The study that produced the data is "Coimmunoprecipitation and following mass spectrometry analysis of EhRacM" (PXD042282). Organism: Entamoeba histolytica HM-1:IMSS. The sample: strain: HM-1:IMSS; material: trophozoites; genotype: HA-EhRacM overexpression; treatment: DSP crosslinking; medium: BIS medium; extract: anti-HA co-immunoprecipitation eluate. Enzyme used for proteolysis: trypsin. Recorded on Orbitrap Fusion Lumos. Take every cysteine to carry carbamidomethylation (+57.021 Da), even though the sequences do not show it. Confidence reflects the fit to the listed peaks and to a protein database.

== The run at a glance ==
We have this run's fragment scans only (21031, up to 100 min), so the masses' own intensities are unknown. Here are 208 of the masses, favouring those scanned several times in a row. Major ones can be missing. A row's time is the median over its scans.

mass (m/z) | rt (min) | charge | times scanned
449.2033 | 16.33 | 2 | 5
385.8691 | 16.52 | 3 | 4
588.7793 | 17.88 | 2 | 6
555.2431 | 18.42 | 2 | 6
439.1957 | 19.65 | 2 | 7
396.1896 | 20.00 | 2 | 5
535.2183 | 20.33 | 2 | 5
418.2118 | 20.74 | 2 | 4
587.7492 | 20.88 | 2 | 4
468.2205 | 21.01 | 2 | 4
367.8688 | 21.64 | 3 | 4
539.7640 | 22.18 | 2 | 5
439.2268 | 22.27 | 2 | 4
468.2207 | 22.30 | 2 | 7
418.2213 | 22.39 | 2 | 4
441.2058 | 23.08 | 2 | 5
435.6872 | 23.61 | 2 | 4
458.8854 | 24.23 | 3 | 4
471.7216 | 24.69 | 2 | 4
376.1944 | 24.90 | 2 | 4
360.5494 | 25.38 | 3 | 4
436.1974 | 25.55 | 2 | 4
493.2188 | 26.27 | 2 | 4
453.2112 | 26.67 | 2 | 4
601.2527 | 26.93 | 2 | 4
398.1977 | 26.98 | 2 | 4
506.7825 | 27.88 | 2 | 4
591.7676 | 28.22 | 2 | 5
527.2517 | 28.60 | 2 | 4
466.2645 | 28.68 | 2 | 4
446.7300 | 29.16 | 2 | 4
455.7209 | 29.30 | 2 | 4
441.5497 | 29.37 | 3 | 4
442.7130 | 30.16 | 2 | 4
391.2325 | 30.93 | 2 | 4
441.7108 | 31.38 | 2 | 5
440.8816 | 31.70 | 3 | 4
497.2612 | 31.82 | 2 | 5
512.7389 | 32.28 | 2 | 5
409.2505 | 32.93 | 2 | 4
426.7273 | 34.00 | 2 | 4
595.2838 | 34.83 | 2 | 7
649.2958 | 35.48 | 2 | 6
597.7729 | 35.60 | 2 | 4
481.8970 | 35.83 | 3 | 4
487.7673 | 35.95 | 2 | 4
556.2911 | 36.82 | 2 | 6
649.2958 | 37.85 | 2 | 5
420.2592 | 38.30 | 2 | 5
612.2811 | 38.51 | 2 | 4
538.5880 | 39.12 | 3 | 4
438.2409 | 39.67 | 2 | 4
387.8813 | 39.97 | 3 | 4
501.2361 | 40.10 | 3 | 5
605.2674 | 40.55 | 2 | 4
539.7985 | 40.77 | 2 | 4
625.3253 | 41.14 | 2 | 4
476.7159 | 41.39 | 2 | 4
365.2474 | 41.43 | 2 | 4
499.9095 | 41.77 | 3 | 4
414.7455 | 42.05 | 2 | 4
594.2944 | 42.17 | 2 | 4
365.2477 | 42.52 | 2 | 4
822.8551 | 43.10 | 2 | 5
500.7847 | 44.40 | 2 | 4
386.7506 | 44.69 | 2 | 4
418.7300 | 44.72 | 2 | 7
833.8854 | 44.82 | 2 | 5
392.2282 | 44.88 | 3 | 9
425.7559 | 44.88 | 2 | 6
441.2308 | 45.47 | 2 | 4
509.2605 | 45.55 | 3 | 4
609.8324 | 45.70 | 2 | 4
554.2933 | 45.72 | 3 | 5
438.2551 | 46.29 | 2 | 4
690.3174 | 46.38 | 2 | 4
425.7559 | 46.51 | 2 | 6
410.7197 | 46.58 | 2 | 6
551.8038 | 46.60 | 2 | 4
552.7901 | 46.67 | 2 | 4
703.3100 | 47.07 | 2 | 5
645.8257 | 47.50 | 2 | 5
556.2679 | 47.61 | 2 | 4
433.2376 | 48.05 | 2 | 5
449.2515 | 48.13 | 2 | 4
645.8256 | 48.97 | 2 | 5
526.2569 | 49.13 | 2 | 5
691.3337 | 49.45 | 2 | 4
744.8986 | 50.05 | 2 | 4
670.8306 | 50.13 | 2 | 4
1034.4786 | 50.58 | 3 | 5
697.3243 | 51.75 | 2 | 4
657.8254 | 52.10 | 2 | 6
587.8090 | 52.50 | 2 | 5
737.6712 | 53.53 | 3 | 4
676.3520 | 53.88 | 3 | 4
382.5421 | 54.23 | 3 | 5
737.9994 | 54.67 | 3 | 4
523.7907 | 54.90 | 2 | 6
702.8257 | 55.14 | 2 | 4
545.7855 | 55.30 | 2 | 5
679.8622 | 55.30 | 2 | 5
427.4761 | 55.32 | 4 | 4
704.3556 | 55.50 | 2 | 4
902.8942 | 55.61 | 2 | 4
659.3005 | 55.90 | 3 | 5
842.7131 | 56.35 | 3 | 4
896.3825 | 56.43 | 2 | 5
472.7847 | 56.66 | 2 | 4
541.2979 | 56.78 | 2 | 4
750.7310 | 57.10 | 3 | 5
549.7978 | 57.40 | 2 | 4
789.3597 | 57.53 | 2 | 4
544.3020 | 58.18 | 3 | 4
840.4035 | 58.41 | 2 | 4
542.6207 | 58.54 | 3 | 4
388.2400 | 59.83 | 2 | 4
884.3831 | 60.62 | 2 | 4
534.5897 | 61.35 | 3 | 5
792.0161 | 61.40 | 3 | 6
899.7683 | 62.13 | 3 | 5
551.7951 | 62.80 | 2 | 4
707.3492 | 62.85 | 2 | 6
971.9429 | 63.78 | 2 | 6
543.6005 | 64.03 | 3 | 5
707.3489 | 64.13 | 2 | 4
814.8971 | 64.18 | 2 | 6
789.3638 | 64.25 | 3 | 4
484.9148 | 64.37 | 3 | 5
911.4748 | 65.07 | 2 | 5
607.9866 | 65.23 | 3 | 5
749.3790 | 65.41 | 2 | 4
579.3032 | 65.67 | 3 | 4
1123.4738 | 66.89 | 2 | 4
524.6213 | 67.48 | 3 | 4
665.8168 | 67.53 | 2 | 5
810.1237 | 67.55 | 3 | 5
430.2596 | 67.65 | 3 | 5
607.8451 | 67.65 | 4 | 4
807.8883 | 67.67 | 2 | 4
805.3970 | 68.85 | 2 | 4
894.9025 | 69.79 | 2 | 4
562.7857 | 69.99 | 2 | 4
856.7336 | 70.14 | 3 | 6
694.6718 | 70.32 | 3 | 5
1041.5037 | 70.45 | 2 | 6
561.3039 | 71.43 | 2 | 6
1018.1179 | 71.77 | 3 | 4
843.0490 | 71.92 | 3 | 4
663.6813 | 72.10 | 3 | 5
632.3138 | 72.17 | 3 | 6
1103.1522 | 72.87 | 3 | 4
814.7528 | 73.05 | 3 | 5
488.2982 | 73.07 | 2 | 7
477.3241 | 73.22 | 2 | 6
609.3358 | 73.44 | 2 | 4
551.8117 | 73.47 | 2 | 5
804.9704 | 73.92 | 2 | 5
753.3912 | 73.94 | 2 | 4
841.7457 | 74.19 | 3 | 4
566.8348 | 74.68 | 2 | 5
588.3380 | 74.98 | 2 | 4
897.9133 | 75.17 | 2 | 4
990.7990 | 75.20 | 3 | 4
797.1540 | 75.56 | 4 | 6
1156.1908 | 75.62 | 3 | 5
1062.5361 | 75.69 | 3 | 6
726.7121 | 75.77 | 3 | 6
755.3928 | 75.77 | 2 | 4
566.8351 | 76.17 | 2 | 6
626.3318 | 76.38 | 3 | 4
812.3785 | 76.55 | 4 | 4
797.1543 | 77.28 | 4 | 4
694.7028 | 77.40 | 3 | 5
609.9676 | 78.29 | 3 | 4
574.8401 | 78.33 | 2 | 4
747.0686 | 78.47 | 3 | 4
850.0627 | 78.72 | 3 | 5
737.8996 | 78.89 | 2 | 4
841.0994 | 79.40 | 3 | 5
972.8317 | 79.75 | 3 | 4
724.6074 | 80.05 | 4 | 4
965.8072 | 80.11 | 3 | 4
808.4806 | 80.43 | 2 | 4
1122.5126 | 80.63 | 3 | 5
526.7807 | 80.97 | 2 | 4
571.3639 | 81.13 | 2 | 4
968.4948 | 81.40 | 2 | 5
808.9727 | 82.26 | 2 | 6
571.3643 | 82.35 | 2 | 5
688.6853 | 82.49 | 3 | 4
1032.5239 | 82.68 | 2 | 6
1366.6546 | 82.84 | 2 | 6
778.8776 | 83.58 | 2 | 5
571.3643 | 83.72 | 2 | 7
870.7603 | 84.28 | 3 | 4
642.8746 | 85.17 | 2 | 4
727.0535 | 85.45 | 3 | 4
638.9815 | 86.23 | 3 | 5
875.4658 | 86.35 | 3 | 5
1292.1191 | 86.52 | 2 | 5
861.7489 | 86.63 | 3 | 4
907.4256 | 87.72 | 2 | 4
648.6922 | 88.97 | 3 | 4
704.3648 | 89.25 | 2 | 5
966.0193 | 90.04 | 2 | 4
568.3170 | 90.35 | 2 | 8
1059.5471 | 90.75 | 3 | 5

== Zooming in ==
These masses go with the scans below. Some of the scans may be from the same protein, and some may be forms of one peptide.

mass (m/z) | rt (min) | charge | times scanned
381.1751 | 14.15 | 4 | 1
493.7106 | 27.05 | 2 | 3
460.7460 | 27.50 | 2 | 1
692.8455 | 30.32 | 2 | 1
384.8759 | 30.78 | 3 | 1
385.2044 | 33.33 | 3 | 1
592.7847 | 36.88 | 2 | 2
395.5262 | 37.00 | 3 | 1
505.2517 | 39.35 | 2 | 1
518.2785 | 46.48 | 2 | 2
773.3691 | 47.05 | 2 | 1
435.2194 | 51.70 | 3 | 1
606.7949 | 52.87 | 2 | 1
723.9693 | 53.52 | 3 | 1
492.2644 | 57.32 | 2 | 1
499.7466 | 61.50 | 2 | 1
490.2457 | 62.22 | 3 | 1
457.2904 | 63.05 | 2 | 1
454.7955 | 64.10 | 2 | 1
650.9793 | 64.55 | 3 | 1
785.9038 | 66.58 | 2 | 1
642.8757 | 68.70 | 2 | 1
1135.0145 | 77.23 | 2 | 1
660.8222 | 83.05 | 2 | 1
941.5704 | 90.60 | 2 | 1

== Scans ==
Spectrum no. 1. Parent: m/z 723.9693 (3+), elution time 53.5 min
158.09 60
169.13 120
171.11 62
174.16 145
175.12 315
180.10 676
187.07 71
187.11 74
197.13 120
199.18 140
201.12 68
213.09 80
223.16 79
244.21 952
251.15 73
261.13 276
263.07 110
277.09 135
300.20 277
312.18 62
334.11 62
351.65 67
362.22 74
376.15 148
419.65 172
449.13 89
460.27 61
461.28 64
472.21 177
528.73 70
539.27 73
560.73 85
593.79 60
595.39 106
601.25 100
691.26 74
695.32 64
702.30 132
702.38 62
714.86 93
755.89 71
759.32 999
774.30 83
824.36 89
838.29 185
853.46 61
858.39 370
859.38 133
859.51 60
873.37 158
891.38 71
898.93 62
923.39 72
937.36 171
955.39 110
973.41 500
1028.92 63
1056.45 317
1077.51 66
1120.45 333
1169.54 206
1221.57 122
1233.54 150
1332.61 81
Call: IMEDGEM[Dioxidation]VLM[Oxidation]DVGTECHR - tentative, 55% or IM[Dioxidation]EDGEMVLM[Oxidation]DVGTECHR - doubtful, 30%
Source protein: Xaa-Pro dipeptidase (EHI_010070, C4M0S1)
Peak labels under the best match:
  158.09 y1-NH3
  175.12 y1
  312.18 y2
  351.65 y5(2+)
  376.15 internal-LM[Oxidation]D
  472.21 y3
  528.73 y9-CH4SO(2+)
  560.73 y9(2+)
  601.25 y4
  702.30 y5
  759.32 y6
  838.29 b7
  858.39 y7
  937.36 b8
  973.41 y8
  1056.45 y9-CH4SO
  1120.45 y9
  1169.54 y10-CH4SO
  1233.54 y10
  1332.61 y11

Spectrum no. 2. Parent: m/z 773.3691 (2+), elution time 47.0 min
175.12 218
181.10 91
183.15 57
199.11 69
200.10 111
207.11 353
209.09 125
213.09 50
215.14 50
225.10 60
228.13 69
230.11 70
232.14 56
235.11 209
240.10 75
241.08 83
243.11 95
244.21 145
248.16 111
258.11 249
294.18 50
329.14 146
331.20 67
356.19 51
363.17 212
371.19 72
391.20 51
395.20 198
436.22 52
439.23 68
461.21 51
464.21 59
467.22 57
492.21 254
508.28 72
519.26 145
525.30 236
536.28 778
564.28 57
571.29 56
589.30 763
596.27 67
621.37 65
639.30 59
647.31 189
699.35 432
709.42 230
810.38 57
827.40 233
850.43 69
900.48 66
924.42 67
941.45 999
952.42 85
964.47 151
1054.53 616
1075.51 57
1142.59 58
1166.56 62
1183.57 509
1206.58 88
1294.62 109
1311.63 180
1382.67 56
Call: YAQEINQYPTYR - confident, 99%
Source protein: Bacterial pre-peptidase c-terminal domain containing protein (EHI_161650, C4MBF6)
Peak labels:
  175.12 y1
  181.10 internal-PT-H2O
  199.11 internal-PT
  200.10 internal-AQ
  207.11 a2
  228.13 internal-IN
  230.11 internal-QE-CO
  235.11 b2
  240.10 internal-QE-H2O
  243.11 internal-NQ
  258.11 internal-QE
  329.14 internal-AQE
  356.19 internal-INQ
  363.17 b3
  371.19 internal-QEI
  439.23 y3
  464.21 a4
  492.21 b4
  519.26 y4-NH3
  536.28 y4
  647.31 y10-H2O(2+)
  699.35 y5
  810.38 y6-NH3
  827.40 y6
  924.42 y7-NH3
  941.45 y7
  1054.53 y8
  1166.56 y9-NH3
  1183.57 y9
  1294.62 y10-NH3
  1311.63 y10
  1382.67 y11

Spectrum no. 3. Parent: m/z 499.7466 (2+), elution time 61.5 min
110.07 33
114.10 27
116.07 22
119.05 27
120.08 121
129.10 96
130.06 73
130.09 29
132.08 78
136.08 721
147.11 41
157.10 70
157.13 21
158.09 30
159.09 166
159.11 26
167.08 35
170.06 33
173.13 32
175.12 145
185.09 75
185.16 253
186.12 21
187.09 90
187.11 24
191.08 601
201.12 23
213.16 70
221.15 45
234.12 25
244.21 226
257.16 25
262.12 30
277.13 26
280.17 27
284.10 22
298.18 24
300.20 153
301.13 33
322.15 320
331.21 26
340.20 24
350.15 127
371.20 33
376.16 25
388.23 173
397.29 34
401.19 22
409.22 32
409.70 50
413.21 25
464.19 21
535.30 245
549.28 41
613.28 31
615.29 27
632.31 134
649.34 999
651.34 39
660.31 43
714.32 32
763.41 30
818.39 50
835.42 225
Call: YWNFGGVR - confident, 99%
Source protein: Xaa-Pro dipeptidase (EHI_010070, C4M0S1)
Peak labels:
  120.08 imm. F
  129.10 internal-GV-CO
  136.08 imm. Y
  157.10 internal-GV
  158.09 y1-NH3
  159.09 imm. W
  175.12 y1
  234.12 internal-NF-CO
  257.16 y2-NH3
  262.12 internal-NF
  301.13 internal-WN
  322.15 a2
  331.21 y3
  350.15 b2
  371.20 y4-NH3
  376.16 internal-NFGG
  388.23 y4
  409.70 y7-NH3(2+)
  464.19 b3
  535.30 y5
  632.31 y6-NH3
  649.34 y6
  818.39 y7-NH3
  835.42 y7

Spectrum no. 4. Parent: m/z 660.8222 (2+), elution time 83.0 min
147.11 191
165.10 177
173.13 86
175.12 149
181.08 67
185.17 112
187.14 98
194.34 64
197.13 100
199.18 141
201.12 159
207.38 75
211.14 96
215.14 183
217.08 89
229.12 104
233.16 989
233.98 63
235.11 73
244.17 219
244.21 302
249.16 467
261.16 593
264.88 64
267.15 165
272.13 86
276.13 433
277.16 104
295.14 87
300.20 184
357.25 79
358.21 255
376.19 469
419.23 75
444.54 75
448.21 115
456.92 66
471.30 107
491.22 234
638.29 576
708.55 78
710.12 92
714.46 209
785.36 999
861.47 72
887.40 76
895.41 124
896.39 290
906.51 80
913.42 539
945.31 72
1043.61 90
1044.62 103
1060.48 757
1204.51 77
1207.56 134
Call: LFFQFFDSNR - confident, 99%
Source protein: SMP-LTD domain-containing protein (EHI_192750, C4M915)
Peak labels:
  175.12 y1
  233.16 a2
  261.16 b2
  267.15 internal-FF-CO
  272.13 y2-NH3
  276.13 internal-FQ
  295.14 internal-FF
  376.19 y3
  448.21 y7-H2O(2+)
  491.22 y4
  638.29 y5
  785.36 y6
  895.41 y7-H2O
  896.39 y7-NH3
  913.42 y7
  1060.48 y8
  1207.56 y9

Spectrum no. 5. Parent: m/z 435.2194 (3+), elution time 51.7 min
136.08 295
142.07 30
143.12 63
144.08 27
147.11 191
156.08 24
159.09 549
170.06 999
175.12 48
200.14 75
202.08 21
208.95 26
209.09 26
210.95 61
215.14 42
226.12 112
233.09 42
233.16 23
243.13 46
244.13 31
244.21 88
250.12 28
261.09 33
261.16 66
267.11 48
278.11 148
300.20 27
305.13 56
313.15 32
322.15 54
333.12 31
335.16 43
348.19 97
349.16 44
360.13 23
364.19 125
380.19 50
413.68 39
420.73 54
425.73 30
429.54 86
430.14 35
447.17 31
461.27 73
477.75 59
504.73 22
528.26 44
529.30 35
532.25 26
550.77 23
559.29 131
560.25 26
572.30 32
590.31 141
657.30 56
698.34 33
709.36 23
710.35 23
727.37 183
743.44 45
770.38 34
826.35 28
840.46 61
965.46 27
Call: WYNIHELSNK - confident, 99%
Source protein: Xaa-Pro dipeptidase (EHI_010070, C4M0S1)
Peak labels:
  136.08 imm. Y
  147.11 y1
  159.09 imm. W
  202.08 internal-SN
  215.14 internal-EL-CO
  243.13 internal-EL
  244.13 y2-NH3
  250.12 internal-YN-CO
  261.16 y2
  267.11 internal-HE
  278.11 internal-YN
  322.15 a2
  348.19 y3
  349.16 b5-NH3(2+)
  364.19 y6(2+)
  380.19 internal-IHE
  413.68 b6-NH3(2+)
  420.73 y7(2+)
  429.54 prec-NH3(3+)
  447.17 b3-NH3
  461.27 y4
  477.75 y8(2+)
  528.26 internal-YNIH
  550.77 y9-NH3(2+)
  559.29 y9(2+)
  560.25 b4-NH3
  572.30 y5-H2O
  590.31 y5
  709.36 y6-H2O
  710.35 y6-NH3
  727.37 y6
  826.35 b6-NH3
  840.46 y7

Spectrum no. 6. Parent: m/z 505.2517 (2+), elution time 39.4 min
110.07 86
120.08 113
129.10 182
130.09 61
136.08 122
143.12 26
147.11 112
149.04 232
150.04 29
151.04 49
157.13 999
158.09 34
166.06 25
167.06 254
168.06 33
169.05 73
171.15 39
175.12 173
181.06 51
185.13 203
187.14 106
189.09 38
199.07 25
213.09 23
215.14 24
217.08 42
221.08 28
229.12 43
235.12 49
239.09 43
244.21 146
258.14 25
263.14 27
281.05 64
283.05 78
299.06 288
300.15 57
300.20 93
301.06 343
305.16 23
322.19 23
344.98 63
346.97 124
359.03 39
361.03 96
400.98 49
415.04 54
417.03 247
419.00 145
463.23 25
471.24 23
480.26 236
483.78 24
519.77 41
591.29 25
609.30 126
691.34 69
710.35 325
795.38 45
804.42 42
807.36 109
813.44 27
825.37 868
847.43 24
Call: AIDTEGTFR - confident, 99%
Source protein: Bacterial pre-peptidase c-terminal domain containing protein (EHI_161650, C4MBF6)
Peak labels:
  120.08 imm. F
  157.13 a2
  158.09 y1-NH3
  175.12 y1
  185.13 b2
  189.09 internal-DT-CO
  199.07 internal-DT-H2O
  217.08 internal-DT
  229.12 internal-ID
  300.15 b3
  305.16 y2-NH3
  322.19 y2
  463.23 y4-NH3
  480.26 y4
  591.29 y5-H2O
  609.30 y5
  710.35 y6
  807.36 y7-H2O
  825.37 y7

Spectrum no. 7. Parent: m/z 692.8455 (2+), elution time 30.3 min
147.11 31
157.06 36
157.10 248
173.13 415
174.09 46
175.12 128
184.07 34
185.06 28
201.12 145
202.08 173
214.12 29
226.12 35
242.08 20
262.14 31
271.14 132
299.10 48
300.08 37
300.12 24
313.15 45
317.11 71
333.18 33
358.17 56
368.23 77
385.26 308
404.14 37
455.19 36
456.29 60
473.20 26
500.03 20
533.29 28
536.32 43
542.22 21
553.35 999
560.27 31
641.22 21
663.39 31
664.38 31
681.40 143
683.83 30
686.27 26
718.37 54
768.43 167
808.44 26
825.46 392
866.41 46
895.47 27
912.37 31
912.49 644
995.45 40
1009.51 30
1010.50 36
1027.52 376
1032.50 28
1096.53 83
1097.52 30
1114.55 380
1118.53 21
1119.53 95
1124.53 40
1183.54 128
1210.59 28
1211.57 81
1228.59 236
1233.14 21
Call: GVNSDSGSQPAPIR - confident, 99%
Source protein: Xaa-Pro dipeptidase (EHI_010070, C4M0S1)
Peak labels:
  157.10 b2
  174.09 internal-NS-CO
  175.12 y1
  184.07 internal-NS-H2O
  202.08 internal-NS
  214.12 internal-VN
  226.12 internal-QP
  271.14 b3
  299.10 internal-NSD-H2O
  313.15 internal-SQP
  317.11 internal-NSD
  358.17 b4
  368.23 y3-NH3
  385.26 y3
  404.14 internal-NSDS
  455.19 b5-H2O
  456.29 y4
  473.20 b5
  536.32 y5-NH3
  542.22 b6-H2O
  553.35 y5
  664.38 y6-NH3
  681.40 y6
  683.83 prec-H2O(2+)
  686.27 b8-H2O
  768.43 y7
  808.44 y8-NH3
  825.46 y8
  895.47 y9-NH3
  912.37 b10-NH3
  912.49 y9
  1009.51 y10-H2O
  1010.50 y10-NH3
  1027.52 y10
  1096.53 y11-H2O
  1097.52 y11-NH3
  1114.55 y11
  1211.57 y12-NH3
  1228.59 y12

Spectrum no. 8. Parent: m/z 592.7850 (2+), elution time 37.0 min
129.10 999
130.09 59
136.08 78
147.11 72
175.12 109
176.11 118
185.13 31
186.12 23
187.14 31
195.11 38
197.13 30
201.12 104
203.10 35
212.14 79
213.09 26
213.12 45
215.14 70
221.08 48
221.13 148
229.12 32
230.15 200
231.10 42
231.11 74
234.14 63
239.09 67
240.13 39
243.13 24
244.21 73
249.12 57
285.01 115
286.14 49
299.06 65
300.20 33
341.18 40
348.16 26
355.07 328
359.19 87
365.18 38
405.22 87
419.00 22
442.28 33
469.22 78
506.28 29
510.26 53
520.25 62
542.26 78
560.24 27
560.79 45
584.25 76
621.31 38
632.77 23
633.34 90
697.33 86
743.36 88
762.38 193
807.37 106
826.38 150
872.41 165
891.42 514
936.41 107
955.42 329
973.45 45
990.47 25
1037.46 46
Call: TKEEIDFM[Oxidation]R - confident, 99%
Source protein: Xaa-Pro dipeptidase (EHI_010070, C4M0S1)
Peak labels:
  175.12 y1
  212.14 b2-H2O
  213.12 b2-NH3
  230.15 b2
  341.18 b3-H2O
  359.19 b3
  405.22 y3-CH4SO
  469.22 y3
  510.26 y8-CH4SO(2+)
  520.25 y4-CH4SO
  542.26 y8(2+)
  560.79 prec-CH4SO(2+)
  584.25 y4
  633.34 y5-CH4SO
  697.33 y5
  762.38 y6-CH4SO
  826.38 y6
  891.42 y7-CH4SO
  955.42 y7

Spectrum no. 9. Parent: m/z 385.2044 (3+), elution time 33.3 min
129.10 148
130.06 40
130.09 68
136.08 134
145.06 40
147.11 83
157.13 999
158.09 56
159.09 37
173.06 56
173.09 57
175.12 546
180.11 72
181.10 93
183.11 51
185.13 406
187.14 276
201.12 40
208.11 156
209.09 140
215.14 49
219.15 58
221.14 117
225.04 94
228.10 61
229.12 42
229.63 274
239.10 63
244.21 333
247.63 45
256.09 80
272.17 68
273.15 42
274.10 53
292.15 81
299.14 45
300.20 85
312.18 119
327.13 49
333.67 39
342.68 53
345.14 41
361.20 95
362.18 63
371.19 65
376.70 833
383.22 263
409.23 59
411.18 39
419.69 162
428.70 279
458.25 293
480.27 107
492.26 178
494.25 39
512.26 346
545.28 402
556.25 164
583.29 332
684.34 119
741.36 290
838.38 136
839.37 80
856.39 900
Call: LAIN[Deamidated]GTAEAHR - confident, 99%
Source protein: Xaa-Pro dipeptidase (EHI_010070, C4M0S1)
Peak labels:
  145.06 internal-N[Deamidated]G-CO
  157.13 a2
  158.09 y1-NH3
  173.06 internal-N[Deamidated]G
  173.09 internal-TA
  175.12 y1
  185.13 b2
  201.12 internal-IN[Deamidated]-CO
  229.12 internal-IN[Deamidated]
  247.63 y4-H2O(2+)
  256.09 internal-N[Deamidated]GT-H2O
  274.10 internal-N[Deamidated]GT
  292.15 y5(2+)
  312.18 y2
  333.67 y6-H2O(2+)
  342.68 y6(2+)
  345.14 internal-N[Deamidated]GTA
  362.18 y7-H2O(2+)
  371.19 y7(2+)
  383.22 y3
  419.69 y8-H2O(2+)
  428.70 y8(2+)
  494.25 y4-H2O
  512.26 y4
  583.29 y5
  684.34 y6
  741.36 y7
  838.38 y8-H2O
  856.39 y8

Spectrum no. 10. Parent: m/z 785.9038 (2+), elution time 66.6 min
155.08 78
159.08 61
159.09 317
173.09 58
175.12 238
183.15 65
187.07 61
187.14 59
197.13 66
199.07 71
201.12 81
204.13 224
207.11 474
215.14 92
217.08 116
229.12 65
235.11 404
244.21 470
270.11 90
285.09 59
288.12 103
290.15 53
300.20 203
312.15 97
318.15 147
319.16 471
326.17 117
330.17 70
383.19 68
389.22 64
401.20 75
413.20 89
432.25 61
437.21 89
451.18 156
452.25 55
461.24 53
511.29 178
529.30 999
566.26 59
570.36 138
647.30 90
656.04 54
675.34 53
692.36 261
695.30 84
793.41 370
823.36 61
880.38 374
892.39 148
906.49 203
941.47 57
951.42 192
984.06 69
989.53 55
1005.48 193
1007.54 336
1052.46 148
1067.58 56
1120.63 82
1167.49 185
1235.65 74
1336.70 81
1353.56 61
Call: YATDLTLTYPIN[Deamidated]GK - confident, 99%
Source protein: Xaa-Pro dipeptidase (EHI_010070, C4M0S1)
Peak labels:
  155.08 internal-AT-H2O
  173.09 internal-AT
  187.14 internal-LT-CO
  197.13 internal-LT-H2O
  199.07 internal-TD-H2O
  201.12 internal-DL-CO
  204.13 y2
  207.11 a2
  215.14 internal-LT
  217.08 internal-TD
  229.12 internal-DL
  235.11 b2
  270.11 internal-ATD-H2O
  288.12 internal-ATD
  312.15 internal-TDL-H2O
  318.15 b3-H2O
  319.16 y3
  326.17 internal-PIN[Deamidated]
  330.17 internal-TDL
  383.19 internal-PIN[Deamidated]G
  401.20 internal-ATDL
  432.25 y4
  451.18 b4
  529.30 y5
  647.30 b6-H2O
  692.36 y6
  793.41 y7
  906.49 y8
  989.53 y9-H2O
  1007.54 y9
  1120.63 y10
  1235.65 y11
  1336.70 y12

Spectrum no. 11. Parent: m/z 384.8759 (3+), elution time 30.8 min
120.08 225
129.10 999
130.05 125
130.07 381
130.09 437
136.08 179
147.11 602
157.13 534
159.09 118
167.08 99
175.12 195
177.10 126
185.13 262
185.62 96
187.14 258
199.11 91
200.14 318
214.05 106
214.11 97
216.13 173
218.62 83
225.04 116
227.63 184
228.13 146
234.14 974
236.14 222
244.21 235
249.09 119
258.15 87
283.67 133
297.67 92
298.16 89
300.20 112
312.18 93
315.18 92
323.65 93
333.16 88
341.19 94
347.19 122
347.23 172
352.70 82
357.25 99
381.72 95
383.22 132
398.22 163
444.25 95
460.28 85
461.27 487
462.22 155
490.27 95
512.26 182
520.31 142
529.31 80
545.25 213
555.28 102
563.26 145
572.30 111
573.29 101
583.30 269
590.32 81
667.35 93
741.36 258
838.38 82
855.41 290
Against scan 9, this peptide measures about 0.99 Da lighter. The peaks in common include that scan's b2, y1, y2, y3, y4, y5 and y7. Shifted by that mass: scan 9's y8 to 855.41.
Call: LAINGTAEAHR - confident, 99%
Source protein: Xaa-Pro dipeptidase (EHI_010070, C4M0S1)
Peak labels:
  157.13 a2
  175.12 y1
  185.13 b2
  312.18 y2
  383.22 y3
  512.26 y4
  583.30 y5
  741.36 y7
  838.38 y8-NH3
  855.41 y8
Probably mixed in: KWM[Oxidation]TENISK (3+, m/z 384.86): y1 147.11, y2 234.14, b2 315.18, y3 347.23, y4 461.27, b3 462.22, b4 563.26, y5 590.32

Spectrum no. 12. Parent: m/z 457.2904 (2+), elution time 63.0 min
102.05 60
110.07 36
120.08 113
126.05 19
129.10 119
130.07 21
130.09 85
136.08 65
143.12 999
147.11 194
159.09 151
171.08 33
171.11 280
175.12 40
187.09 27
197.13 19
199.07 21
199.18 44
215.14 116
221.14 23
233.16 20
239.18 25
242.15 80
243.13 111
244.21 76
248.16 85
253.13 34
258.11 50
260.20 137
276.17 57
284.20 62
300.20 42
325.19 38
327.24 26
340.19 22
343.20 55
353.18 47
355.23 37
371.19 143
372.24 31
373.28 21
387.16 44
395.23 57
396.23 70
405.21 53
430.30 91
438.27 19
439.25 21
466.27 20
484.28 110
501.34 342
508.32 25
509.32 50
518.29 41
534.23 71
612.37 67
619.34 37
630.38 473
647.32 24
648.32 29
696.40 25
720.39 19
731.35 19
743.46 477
Call: GLLEAGLIK - confident, 99%
Source protein: Xaa-Pro dipeptidase (EHI_010070, C4M0S1)
Peak labels:
  102.05 imm. E
  129.10 y1-H2O
  130.09 y1-NH3
  143.12 a2
  147.11 y1
  171.11 b2
  215.14 internal-LE-CO
  242.15 internal-AGL
  243.13 internal-LE
  258.11 internal-EAG
  260.20 y2
  284.20 b3
  355.23 internal-AGLI
  371.19 internal-LEAG
  372.24 y7(2+)
  373.28 y3
  395.23 b4-H2O
  430.30 y4
  466.27 b5-H2O
  484.28 b5
  501.34 y5
  612.37 y6-H2O
  630.38 y6
  743.46 y7
Probably mixed in: DRDFLTTLETR (3+, m/z 456.24): y1 175.12, y2 276.17, b3 387.16, y3 405.21, y4 518.29, b4 534.23, y5 619.34, b5 647.32, y6 720.39

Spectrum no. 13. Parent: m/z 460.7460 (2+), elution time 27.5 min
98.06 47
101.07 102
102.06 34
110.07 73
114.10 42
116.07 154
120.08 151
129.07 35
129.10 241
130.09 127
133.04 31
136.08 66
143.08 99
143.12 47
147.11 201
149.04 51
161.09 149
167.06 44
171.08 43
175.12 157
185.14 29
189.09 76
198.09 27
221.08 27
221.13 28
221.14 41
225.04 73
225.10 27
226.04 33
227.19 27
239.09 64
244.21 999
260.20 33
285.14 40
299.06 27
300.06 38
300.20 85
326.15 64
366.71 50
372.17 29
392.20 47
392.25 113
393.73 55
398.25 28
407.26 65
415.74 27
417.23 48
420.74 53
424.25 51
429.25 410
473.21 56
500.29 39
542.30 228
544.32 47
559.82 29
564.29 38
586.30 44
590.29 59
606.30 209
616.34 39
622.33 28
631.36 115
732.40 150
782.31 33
Call: STTSHFLK - confident, 99%
Source protein: Xaa-Pro dipeptidase (EHI_010070, C4M0S1)
Peak labels:
  110.07 imm. H
  120.08 imm. F
  129.10 y1-H2O
  130.09 y1-NH3
  147.11 y1
  161.09 a2
  171.08 b2-H2O
  189.09 b2
  260.20 y2
  326.15 internal-TSH
  366.71 y6(2+)
  372.17 internal-SHF
  407.26 y3
  417.23 y7(2+)
  473.21 internal-TSHF
  544.32 y4
  631.36 y5
  732.40 y6

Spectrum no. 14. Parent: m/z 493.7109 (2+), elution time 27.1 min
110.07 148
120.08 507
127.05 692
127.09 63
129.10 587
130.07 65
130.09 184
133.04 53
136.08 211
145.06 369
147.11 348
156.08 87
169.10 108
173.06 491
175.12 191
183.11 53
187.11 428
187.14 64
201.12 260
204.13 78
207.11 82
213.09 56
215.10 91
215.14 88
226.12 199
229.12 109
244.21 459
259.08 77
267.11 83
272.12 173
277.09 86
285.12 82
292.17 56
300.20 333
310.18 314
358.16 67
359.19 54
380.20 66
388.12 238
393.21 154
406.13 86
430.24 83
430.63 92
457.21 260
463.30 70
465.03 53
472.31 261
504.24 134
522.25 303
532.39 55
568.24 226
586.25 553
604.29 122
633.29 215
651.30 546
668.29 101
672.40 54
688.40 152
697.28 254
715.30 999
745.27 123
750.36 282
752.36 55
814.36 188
Call: GDVEEM[Oxidation]YK - confident, 99%
Source protein: Xaa-Pro dipeptidase (EHI_010070, C4M0S1)
Peak labels:
  129.10 y1-H2O
  130.09 y1-NH3
  136.08 imm. Y
  145.06 a2
  147.11 y1
  173.06 b2
  272.12 b3
  285.12 y4-NH3(2+)
  292.17 y2-H2O
  310.18 y2
  358.16 internal-VEE
  388.12 internal-EEM[Oxidation]-H2O
  393.21 y3-CH4SO
  406.13 internal-EEM[Oxidation]
  457.21 y3
  522.25 y4-CH4SO
  568.24 y4-H2O
  586.25 y4
  651.30 y5-CH4SO
  697.28 y5-H2O
  715.30 y5
  750.36 y6-CH4SO
  814.36 y6

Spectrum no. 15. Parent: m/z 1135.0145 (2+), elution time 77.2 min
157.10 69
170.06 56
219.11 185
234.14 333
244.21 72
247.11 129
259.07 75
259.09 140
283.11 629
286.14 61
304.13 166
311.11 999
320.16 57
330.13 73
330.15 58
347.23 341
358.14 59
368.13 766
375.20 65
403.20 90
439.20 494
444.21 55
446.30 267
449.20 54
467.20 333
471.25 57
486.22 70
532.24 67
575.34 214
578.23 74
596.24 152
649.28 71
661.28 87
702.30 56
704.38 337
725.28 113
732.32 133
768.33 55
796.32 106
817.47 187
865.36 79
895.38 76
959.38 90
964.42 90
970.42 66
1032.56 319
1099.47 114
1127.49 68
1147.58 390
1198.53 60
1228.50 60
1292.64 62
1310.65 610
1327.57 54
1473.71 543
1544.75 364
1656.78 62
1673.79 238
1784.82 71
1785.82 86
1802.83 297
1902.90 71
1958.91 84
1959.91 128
Call: M[Oxidation]YGVEEAYYDSQIEEVLSK - confident, 99%
Source protein: Xaa-Pro dipeptidase (EHI_010070, C4M0S1)
Peak labels:
  157.10 internal-GV
  234.14 y2
  247.11 b2-CH4SO
  259.09 internal-EE
  283.11 a2
  286.14 internal-GVE
  304.13 b3-CH4SO
  311.11 b2
  320.16 internal-YGV
  330.13 internal-EEA
  347.23 y3
  368.13 b3
  403.20 b4-CH4SO
  439.20 a4
  444.21 internal-DSQI
  446.30 y4
  449.20 internal-YGVE
  467.20 b4
  471.25 internal-IEEV
  532.24 b5-CH4SO
  575.34 y5
  596.24 b5
  661.28 b6-CH4SO
  704.38 y6
  725.28 b6
  732.32 b7-CH4SO
  768.33 a7
  796.32 b7
  817.47 y7
  895.38 b8-CH4SO
  959.38 b8
  1032.56 y9
  1147.58 y10
  1292.64 y11-H2O
  1310.65 y11
  1473.71 y12
  1544.75 y13
  1656.78 y14-NH3
  1673.79 y14
  1784.82 y15-H2O
  1785.82 y15-H2O isotope
  1802.83 y15
  1958.91 y17
  1959.91 y17 isotope

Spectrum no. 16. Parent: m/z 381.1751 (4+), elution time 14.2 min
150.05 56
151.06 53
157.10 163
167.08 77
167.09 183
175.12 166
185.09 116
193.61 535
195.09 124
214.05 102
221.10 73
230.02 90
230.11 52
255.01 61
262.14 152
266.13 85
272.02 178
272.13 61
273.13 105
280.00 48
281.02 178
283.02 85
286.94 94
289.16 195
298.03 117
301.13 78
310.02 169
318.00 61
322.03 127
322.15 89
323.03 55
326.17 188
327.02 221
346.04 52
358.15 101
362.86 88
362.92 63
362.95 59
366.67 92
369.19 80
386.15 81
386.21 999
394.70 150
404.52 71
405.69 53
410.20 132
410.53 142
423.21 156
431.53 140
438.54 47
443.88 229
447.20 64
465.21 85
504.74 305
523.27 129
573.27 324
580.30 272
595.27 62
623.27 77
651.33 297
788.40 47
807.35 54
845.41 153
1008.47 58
Call: GATM[Oxidation]HYGHAGHPNR - confident, 99%
Source protein: Xaa-Pro dipeptidase (EHI_010070, C4M0S1)
Peak labels:
  167.09 internal-GH-CO
  175.12 y1
  193.61 y3(2+)
  195.09 internal-GH
  230.11 b3
  262.14 y4(2+)
  266.13 internal-GHA
  272.13 y2-NH3
  273.13 internal-HY-CO
  289.16 y2
  301.13 internal-HY
  326.17 y6(2+)
  358.15 internal-HYG
  369.19 y3-NH3
  386.15 internal-TM[Oxidation]H
  386.21 y3
  394.70 y7(2+)
  423.21 y8(2+)
  431.53 y11(3+)
  465.21 y12(3+)
  504.74 y9(2+)
  523.27 y4
  573.27 y10(2+)
  580.30 y5
  651.33 y6
  788.40 y7
  807.35 b8-CH4SO
  845.41 y8

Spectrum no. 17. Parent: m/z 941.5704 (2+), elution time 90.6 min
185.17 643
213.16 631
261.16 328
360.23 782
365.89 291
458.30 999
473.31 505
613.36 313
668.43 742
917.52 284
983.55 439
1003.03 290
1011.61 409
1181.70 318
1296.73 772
Call: VLFLIDGLTIEPIPLTK - confident, 99%
Source protein: SMP-LTD domain-containing protein (EHI_192750, C4M915)
Peak labels:
  185.17 a2
  213.16 b2
  261.16 internal-LF
  360.23 b3
  458.30 y4
  473.31 b4
  668.43 y6
  1011.61 y9
  1181.70 y11
  1296.73 y12

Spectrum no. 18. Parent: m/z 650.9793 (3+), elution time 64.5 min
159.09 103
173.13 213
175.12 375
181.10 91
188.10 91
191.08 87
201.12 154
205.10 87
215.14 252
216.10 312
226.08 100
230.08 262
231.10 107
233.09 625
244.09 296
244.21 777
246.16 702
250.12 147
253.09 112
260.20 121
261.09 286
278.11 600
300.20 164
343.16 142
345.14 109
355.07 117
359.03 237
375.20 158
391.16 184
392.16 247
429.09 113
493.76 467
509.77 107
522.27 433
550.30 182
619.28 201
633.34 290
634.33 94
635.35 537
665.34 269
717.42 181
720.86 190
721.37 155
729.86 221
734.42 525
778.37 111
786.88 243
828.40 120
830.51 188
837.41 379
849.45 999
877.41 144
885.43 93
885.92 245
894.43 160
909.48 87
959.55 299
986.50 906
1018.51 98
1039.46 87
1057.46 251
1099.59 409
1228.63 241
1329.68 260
Call: YNTNETELHDVLFEAR - confident, 99%
Source protein: Xaa-Pro dipeptidase (EHI_010070, C4M0S1)
Peak labels:
  175.12 y1
  188.10 y3(2+)
  216.10 internal-NT
  226.08 internal-NE-H2O
  231.10 internal-ET
  244.09 internal-NE
  246.16 y2
  250.12 a2
  253.09 internal-HD
  261.09 b2-NH3
  278.11 b2
  345.14 internal-TNE
  375.20 y3
  493.76 y8(2+)
  522.27 y4
  550.30 y9(2+)
  635.35 y5
  665.34 y11(2+)
  720.86 y12-H2O(2+)
  729.86 y12(2+)
  734.42 y6
  778.37 y13-NH3(2+)
  786.88 y13(2+)
  828.40 y14-H2O(2+)
  837.41 y14(2+)
  849.45 y7
  885.43 y15-H2O(2+)
  885.92 y15-NH3(2+)
  894.43 y15(2+)
  986.50 y8
  1099.59 y9
  1228.63 y10
  1329.68 y11

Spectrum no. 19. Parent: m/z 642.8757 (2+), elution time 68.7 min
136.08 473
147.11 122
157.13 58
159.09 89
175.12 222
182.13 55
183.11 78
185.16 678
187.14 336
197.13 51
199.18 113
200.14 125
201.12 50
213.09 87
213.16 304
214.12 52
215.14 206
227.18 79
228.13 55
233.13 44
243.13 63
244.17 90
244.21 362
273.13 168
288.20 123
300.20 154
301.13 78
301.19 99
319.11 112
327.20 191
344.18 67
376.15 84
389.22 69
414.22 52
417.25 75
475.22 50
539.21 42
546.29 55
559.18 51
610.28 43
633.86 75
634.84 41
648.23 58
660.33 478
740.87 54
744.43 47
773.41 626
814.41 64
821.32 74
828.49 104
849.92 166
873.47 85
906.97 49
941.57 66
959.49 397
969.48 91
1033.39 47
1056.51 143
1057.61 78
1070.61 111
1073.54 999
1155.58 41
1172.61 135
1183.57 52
Call: TLEITDVVIGPK - fairly confident, 90%
Source protein: SMP-LTD domain-containing protein (EHI_192750, C4M915)
Peak labels:
  147.11 y1
  187.14 a2
  197.13 b2-H2O
  215.14 b2
  244.17 y2
  301.19 y3
  344.18 b3
  828.49 y8
  941.57 y9
  1070.61 y10
Probably mixed in: IVNWLNEEIR (2+, m/z 643.35): y1 175.12, b2 213.16, y2 288.20, b3 327.20, y3 417.25, y4 546.29, y5 660.33, y6 773.41, y7 959.49, y8 1073.54, y9 1172.61

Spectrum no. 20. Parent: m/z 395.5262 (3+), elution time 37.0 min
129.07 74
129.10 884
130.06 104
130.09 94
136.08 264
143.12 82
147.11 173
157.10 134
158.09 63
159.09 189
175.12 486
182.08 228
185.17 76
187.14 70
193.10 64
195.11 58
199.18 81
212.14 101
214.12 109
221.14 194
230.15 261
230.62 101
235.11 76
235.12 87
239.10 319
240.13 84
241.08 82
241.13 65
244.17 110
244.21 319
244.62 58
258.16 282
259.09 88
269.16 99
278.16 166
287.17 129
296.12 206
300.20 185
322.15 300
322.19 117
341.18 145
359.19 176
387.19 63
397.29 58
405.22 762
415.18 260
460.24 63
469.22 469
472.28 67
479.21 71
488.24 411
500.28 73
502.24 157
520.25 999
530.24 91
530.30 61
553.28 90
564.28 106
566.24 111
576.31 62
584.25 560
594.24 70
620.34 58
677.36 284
The same neutral mass as scan 8, in a different charge state and at about the same time. Shared peaks include that scan's b2, b3, y1, y3 and y4.
Call: TKEEIDFM[Oxidation]R - confident, 99%
Source protein: Xaa-Pro dipeptidase (EHI_010070, C4M0S1)
Peak labels:
  158.09 y1-NH3
  175.12 y1
  212.14 b2-H2O
  230.15 b2
  235.12 y3(2+)
  244.62 b4(2+)
  258.16 y2-CH4SO
  322.15 y2
  341.18 b3-H2O
  359.19 b3
  387.19 internal-KEE
  405.22 y3-CH4SO
  460.24 a4
  469.22 y3
  488.24 b4
  520.25 y4-CH4SO
  566.24 y4-H2O
  584.25 y4

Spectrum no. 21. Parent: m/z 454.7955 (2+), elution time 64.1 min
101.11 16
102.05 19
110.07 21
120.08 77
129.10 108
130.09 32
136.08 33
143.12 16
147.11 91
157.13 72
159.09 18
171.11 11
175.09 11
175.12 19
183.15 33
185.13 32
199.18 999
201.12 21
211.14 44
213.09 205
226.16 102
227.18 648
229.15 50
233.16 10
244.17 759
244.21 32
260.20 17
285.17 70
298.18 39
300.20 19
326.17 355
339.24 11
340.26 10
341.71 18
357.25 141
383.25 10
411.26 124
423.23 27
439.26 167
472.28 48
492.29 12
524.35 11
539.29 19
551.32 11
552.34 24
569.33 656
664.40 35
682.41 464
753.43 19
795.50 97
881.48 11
Call: IIIPDIPK - confident, 99%
Source protein: Xaa-Pro dipeptidase (EHI_010070, C4M0S1)
Peak labels:
  101.11 imm. K
  129.10 y1-H2O
  130.09 y1-NH3
  147.11 y1
  183.15 internal-IP-CO
  199.18 a2
  211.14 internal-IP
  213.09 internal-PD
  226.16 y2-H2O
  227.18 b2
  244.17 y2
  285.17 y5(2+)
  326.17 internal-IPD
  339.24 y3-H2O
  340.26 b3
  341.71 y6(2+)
  357.25 y3
  423.23 internal-PDIP
  439.26 internal-IIPD
  472.28 y4
  524.35 a5
  551.32 y5-H2O
  552.34 b5
  569.33 y5
  664.40 y6-H2O
  682.41 y6
  795.50 y7

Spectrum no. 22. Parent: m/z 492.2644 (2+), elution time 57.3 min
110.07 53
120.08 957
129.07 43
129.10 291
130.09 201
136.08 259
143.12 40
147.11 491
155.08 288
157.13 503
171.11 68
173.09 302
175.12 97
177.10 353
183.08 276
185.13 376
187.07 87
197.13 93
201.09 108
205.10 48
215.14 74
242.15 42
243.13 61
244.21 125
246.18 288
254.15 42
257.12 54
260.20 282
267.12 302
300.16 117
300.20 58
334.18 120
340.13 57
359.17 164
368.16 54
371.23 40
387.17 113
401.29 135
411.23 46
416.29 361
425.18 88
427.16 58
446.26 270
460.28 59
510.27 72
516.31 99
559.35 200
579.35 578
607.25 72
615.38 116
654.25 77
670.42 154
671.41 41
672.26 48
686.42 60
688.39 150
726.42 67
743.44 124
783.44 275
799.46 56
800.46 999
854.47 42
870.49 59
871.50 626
Call: EAGFYGIVK - confident, 99%
Source protein: Xaa-Pro dipeptidase (EHI_010070, C4M0S1)
Peak labels:
  120.08 imm. F
  129.10 y1-H2O
  130.09 y1-NH3
  136.08 imm. Y
  147.11 y1
  173.09 a2
  183.08 b2-H2O
  201.09 b2
  246.18 y2
  334.18 internal-YGI
  368.16 internal-GFY
  387.17 b4-H2O
  416.29 y4
  425.18 internal-GFYG
  579.35 y5
  607.25 b6-H2O
  726.42 y6
  783.44 y7
  854.47 y8
Probably mixed in: LAEPLAELK (2+, m/z 492.29): b2 185.13, y2 260.20, b4 411.23, y4 460.28, y7 799.46, y8 870.49

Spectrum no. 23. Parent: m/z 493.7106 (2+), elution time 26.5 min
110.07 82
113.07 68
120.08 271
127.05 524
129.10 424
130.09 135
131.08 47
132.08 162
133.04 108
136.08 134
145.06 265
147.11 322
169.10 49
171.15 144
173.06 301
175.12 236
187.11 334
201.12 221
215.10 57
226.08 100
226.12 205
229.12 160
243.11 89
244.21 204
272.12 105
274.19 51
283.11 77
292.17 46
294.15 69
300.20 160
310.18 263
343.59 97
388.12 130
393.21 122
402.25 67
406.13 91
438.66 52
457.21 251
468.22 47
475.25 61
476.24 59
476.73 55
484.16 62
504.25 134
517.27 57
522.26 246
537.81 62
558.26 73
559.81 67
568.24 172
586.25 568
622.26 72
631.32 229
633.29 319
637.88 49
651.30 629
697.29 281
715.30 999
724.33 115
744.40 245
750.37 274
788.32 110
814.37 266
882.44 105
The same precursor as scan 14. Shared peaks include scan 14's b2, b3, y1, y2, y3, y4, y5 and y6.
Call: GDVEEM[Oxidation]YK - confident, 99%
Source protein: Xaa-Pro dipeptidase (EHI_010070, C4M0S1)
Peak labels:
  129.10 y1-H2O
  130.09 y1-NH3
  136.08 imm. Y
  145.06 a2
  147.11 y1
  173.06 b2
  272.12 b3
  292.17 y2-H2O
  310.18 y2
  388.12 internal-EEM[Oxidation]-H2O
  393.21 y3-CH4SO
  406.13 internal-EEM[Oxidation]
  457.21 y3
  522.26 y4-CH4SO
  568.24 y4-H2O
  586.25 y4
  651.30 y5-CH4SO
  697.29 y5-H2O
  715.30 y5
  750.37 y6-CH4SO
  814.37 y6
Probably mixed in: NQLNDQVR (2+, m/z 493.75): y1 175.12, b2 243.11, y2 274.19, y3 402.25, y4 517.27, y5 631.32, y6 744.40

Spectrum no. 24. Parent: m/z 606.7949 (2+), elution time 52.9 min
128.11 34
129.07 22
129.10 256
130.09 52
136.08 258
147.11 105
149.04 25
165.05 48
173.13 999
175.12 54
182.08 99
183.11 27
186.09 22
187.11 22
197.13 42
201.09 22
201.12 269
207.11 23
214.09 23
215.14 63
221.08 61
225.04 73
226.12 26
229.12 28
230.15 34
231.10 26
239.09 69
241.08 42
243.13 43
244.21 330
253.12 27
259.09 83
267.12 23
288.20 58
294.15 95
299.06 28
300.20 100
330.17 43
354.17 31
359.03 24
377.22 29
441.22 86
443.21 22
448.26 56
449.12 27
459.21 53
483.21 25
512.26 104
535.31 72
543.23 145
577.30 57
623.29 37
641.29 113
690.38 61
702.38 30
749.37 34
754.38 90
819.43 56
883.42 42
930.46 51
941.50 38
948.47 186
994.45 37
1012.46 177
Call: TVEEIEAFM[Oxidation]K - confident, 99%
Source protein: Xaa-Pro dipeptidase (EHI_010070, C4M0S1)
Peak labels:
  129.10 y1-H2O
  130.09 y1-NH3
  147.11 y1
  173.13 a2
  183.11 b2-H2O
  201.09 internal-EA
  201.12 b2
  215.14 internal-EI-CO
  229.12 internal-VE
  230.15 y2-CH4SO
  231.10 internal-EE-CO
  241.08 internal-EE-H2O
  243.13 internal-EI
  259.09 internal-EE
  294.15 y2
  330.17 b3
  377.22 y3-CH4SO
  441.22 y3
  443.21 internal-EIEA
  448.26 y4-CH4SO
  459.21 b4
  512.26 y4
  577.30 y5-CH4SO
  623.29 y5-H2O
  641.29 y5
  690.38 y6-CH4SO
  754.38 y6
  819.43 y7-CH4SO
  883.42 y7
  948.47 y8-CH4SO
  994.45 y8-H2O
  1012.46 y8

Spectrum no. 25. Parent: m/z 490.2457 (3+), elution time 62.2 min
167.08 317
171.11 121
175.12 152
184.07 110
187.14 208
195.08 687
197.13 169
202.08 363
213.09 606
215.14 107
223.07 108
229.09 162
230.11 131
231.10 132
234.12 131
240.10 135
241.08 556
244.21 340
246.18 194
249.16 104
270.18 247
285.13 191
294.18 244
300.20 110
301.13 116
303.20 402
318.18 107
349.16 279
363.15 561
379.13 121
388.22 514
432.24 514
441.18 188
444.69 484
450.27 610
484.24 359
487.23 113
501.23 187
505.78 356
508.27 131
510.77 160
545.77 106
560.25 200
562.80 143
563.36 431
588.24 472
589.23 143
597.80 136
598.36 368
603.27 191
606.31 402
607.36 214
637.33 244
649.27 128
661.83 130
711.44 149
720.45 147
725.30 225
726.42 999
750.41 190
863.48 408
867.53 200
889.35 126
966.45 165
Call: QESNFHYLFGVK - confident, 99%
Source protein: Xaa-Pro dipeptidase (EHI_010070, C4M0S1)
Peak labels:
  184.07 internal-SN-H2O
  202.08 internal-SN
  230.11 a2
  240.10 b2-H2O
  241.08 b2-NH3
  246.18 y2
  285.13 internal-FH
  301.13 internal-HY
  303.20 y3
  318.18 internal-LFG
  363.15 b6-H2O(2+)
  432.24 y7(2+)
  441.18 b4-H2O
  444.69 b7-H2O(2+)
  450.27 y4
  484.24 prec-H2O(3+)
  501.23 b8-H2O(2+)
  505.78 y8(2+)
  562.80 y9(2+)
  563.36 y5
  588.24 b5-H2O
  597.80 y10-NH3(2+)
  603.27 b10-H2O(2+)
  606.31 y10(2+)
  661.83 y11-H2O(2+)
  725.30 b6-H2O
  726.42 y6
  863.48 y7
  889.35 b7-NH3

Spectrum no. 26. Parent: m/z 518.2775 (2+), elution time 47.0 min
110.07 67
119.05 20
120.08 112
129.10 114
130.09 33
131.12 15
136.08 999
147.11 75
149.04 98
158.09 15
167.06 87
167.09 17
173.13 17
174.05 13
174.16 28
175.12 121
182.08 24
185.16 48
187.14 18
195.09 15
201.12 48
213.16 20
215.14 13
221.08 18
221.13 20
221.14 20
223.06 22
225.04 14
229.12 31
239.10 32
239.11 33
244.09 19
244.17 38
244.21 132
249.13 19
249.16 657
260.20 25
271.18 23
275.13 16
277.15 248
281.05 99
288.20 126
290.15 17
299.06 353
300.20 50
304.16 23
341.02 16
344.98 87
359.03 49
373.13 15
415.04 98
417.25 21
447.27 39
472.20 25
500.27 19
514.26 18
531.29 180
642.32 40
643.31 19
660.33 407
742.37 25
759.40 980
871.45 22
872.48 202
Call: YLVENEIR - confident, 99%
Source protein: Xaa-Pro dipeptidase (EHI_010070, C4M0S1)
Peak labels:
  136.08 imm. Y
  158.09 y1-NH3
  175.12 y1
  185.16 internal-LV-CO
  201.12 internal-VE-CO
  213.16 internal-LV
  229.12 internal-VE
  244.09 internal-EN
  249.16 a2
  271.18 y2-NH3
  277.15 b2
  288.20 y2
  373.13 internal-ENE
  417.25 y3
  472.20 internal-VENE
  514.26 y4-NH3
  531.29 y4
  642.32 y5-H2O
  643.31 y5-NH3
  660.33 y5
  742.37 y6-NH3
  759.40 y6
  872.48 y7

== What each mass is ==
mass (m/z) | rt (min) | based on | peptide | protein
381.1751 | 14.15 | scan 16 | GATM[Oxidation]HYGHAGHPNR | Xaa-Pro dipeptidase (C4M0S1)
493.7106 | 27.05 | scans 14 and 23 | GDVEEM[Oxidation]YK | Xaa-Pro dipeptidase (C4M0S1)
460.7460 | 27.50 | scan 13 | STTSHFLK | Xaa-Pro dipeptidase (C4M0S1)
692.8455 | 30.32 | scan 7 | GVNSDSGSQPAPIR | Xaa-Pro dipeptidase (C4M0S1)
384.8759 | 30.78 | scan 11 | LAINGTAEAHR | Xaa-Pro dipeptidase (C4M0S1)
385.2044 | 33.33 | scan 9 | LAIN[Deamidated]GTAEAHR | Xaa-Pro dipeptidase (C4M0S1)
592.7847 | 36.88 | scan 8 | TKEEIDFM[Oxidation]R | Xaa-Pro dipeptidase (C4M0S1)
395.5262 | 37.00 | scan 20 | TKEEIDFM[Oxidation]R | Xaa-Pro dipeptidase (C4M0S1)
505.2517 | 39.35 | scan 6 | AIDTEGTFR | Bacterial pre-peptidase c-terminal domain containing protein (C4MBF6)
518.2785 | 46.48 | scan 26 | YLVENEIR | Xaa-Pro dipeptidase (C4M0S1)
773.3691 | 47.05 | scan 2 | YAQEINQYPTYR | Bacterial pre-peptidase c-terminal domain containing protein (C4MBF6)
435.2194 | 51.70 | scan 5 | WYNIHELSNK | Xaa-Pro dipeptidase (C4M0S1)
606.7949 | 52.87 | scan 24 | TVEEIEAFM[Oxidation]K | Xaa-Pro dipeptidase (C4M0S1)
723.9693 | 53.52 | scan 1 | IMEDGEM[Dioxidation]VLM[Oxidation]DVGTECHR (site uncertain) | Xaa-Pro dipeptidase (C4M0S1)
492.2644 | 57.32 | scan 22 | EAGFYGIVK | Xaa-Pro dipeptidase (C4M0S1)
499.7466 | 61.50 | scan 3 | YWNFGGVR | Xaa-Pro dipeptidase (C4M0S1)
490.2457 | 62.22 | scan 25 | QESNFHYLFGVK | Xaa-Pro dipeptidase (C4M0S1)
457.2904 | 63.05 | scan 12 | GLLEAGLIK | Xaa-Pro dipeptidase (C4M0S1)
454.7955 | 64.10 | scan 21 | IIIPDIPK | Xaa-Pro dipeptidase (C4M0S1)
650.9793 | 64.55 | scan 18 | YNTNETELHDVLFEAR | Xaa-Pro dipeptidase (C4M0S1)
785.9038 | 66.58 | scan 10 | YATDLTLTYPIN[Deamidated]GK | Xaa-Pro dipeptidase (C4M0S1)
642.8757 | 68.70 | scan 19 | TLEITDVVIGPK | SMP-LTD domain-containing protein (C4M915)
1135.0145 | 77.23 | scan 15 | M[Oxidation]YGVEEAYYDSQIEEVLSK | Xaa-Pro dipeptidase (C4M0S1)
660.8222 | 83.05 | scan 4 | LFFQFFDSNR | SMP-LTD domain-containing protein (C4M915)
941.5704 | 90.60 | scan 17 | VLFLIDGLTIEPIPLTK | SMP-LTD domain-containing protein (C4M915)

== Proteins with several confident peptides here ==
- Scans 1, 3, 5, 7, 8, 9, 10, 11, 12, 13, 14, 15, 16, 18, 20, 21, 22, 23, 24, 25 and 26: 18 peptides of Xaa-Pro dipeptidase (EHI_010070, C4M0S1). These scans cover residues 4-11, 15-22, 56-76, 108-126, 138-151, 158-173, 177-196, 240-253, 255-286, 315-324, 329-345, 423-430, 432-439 and 461-470 of its 471 residues.
- Scans 2 and 6: 2 peptides of Bacterial pre-peptidase c-terminal domain containing protein (EHI_161650, C4MBF6). These scans cover residues 132-143 and 624-632 of its 859 residues.
- Scans 4, 17 and 19: 3 peptides of SMP-LTD domain-containing protein (EHI_192750, C4M915). These scans cover residues 102-118, 275-284 and 308-319 of its 509 residues.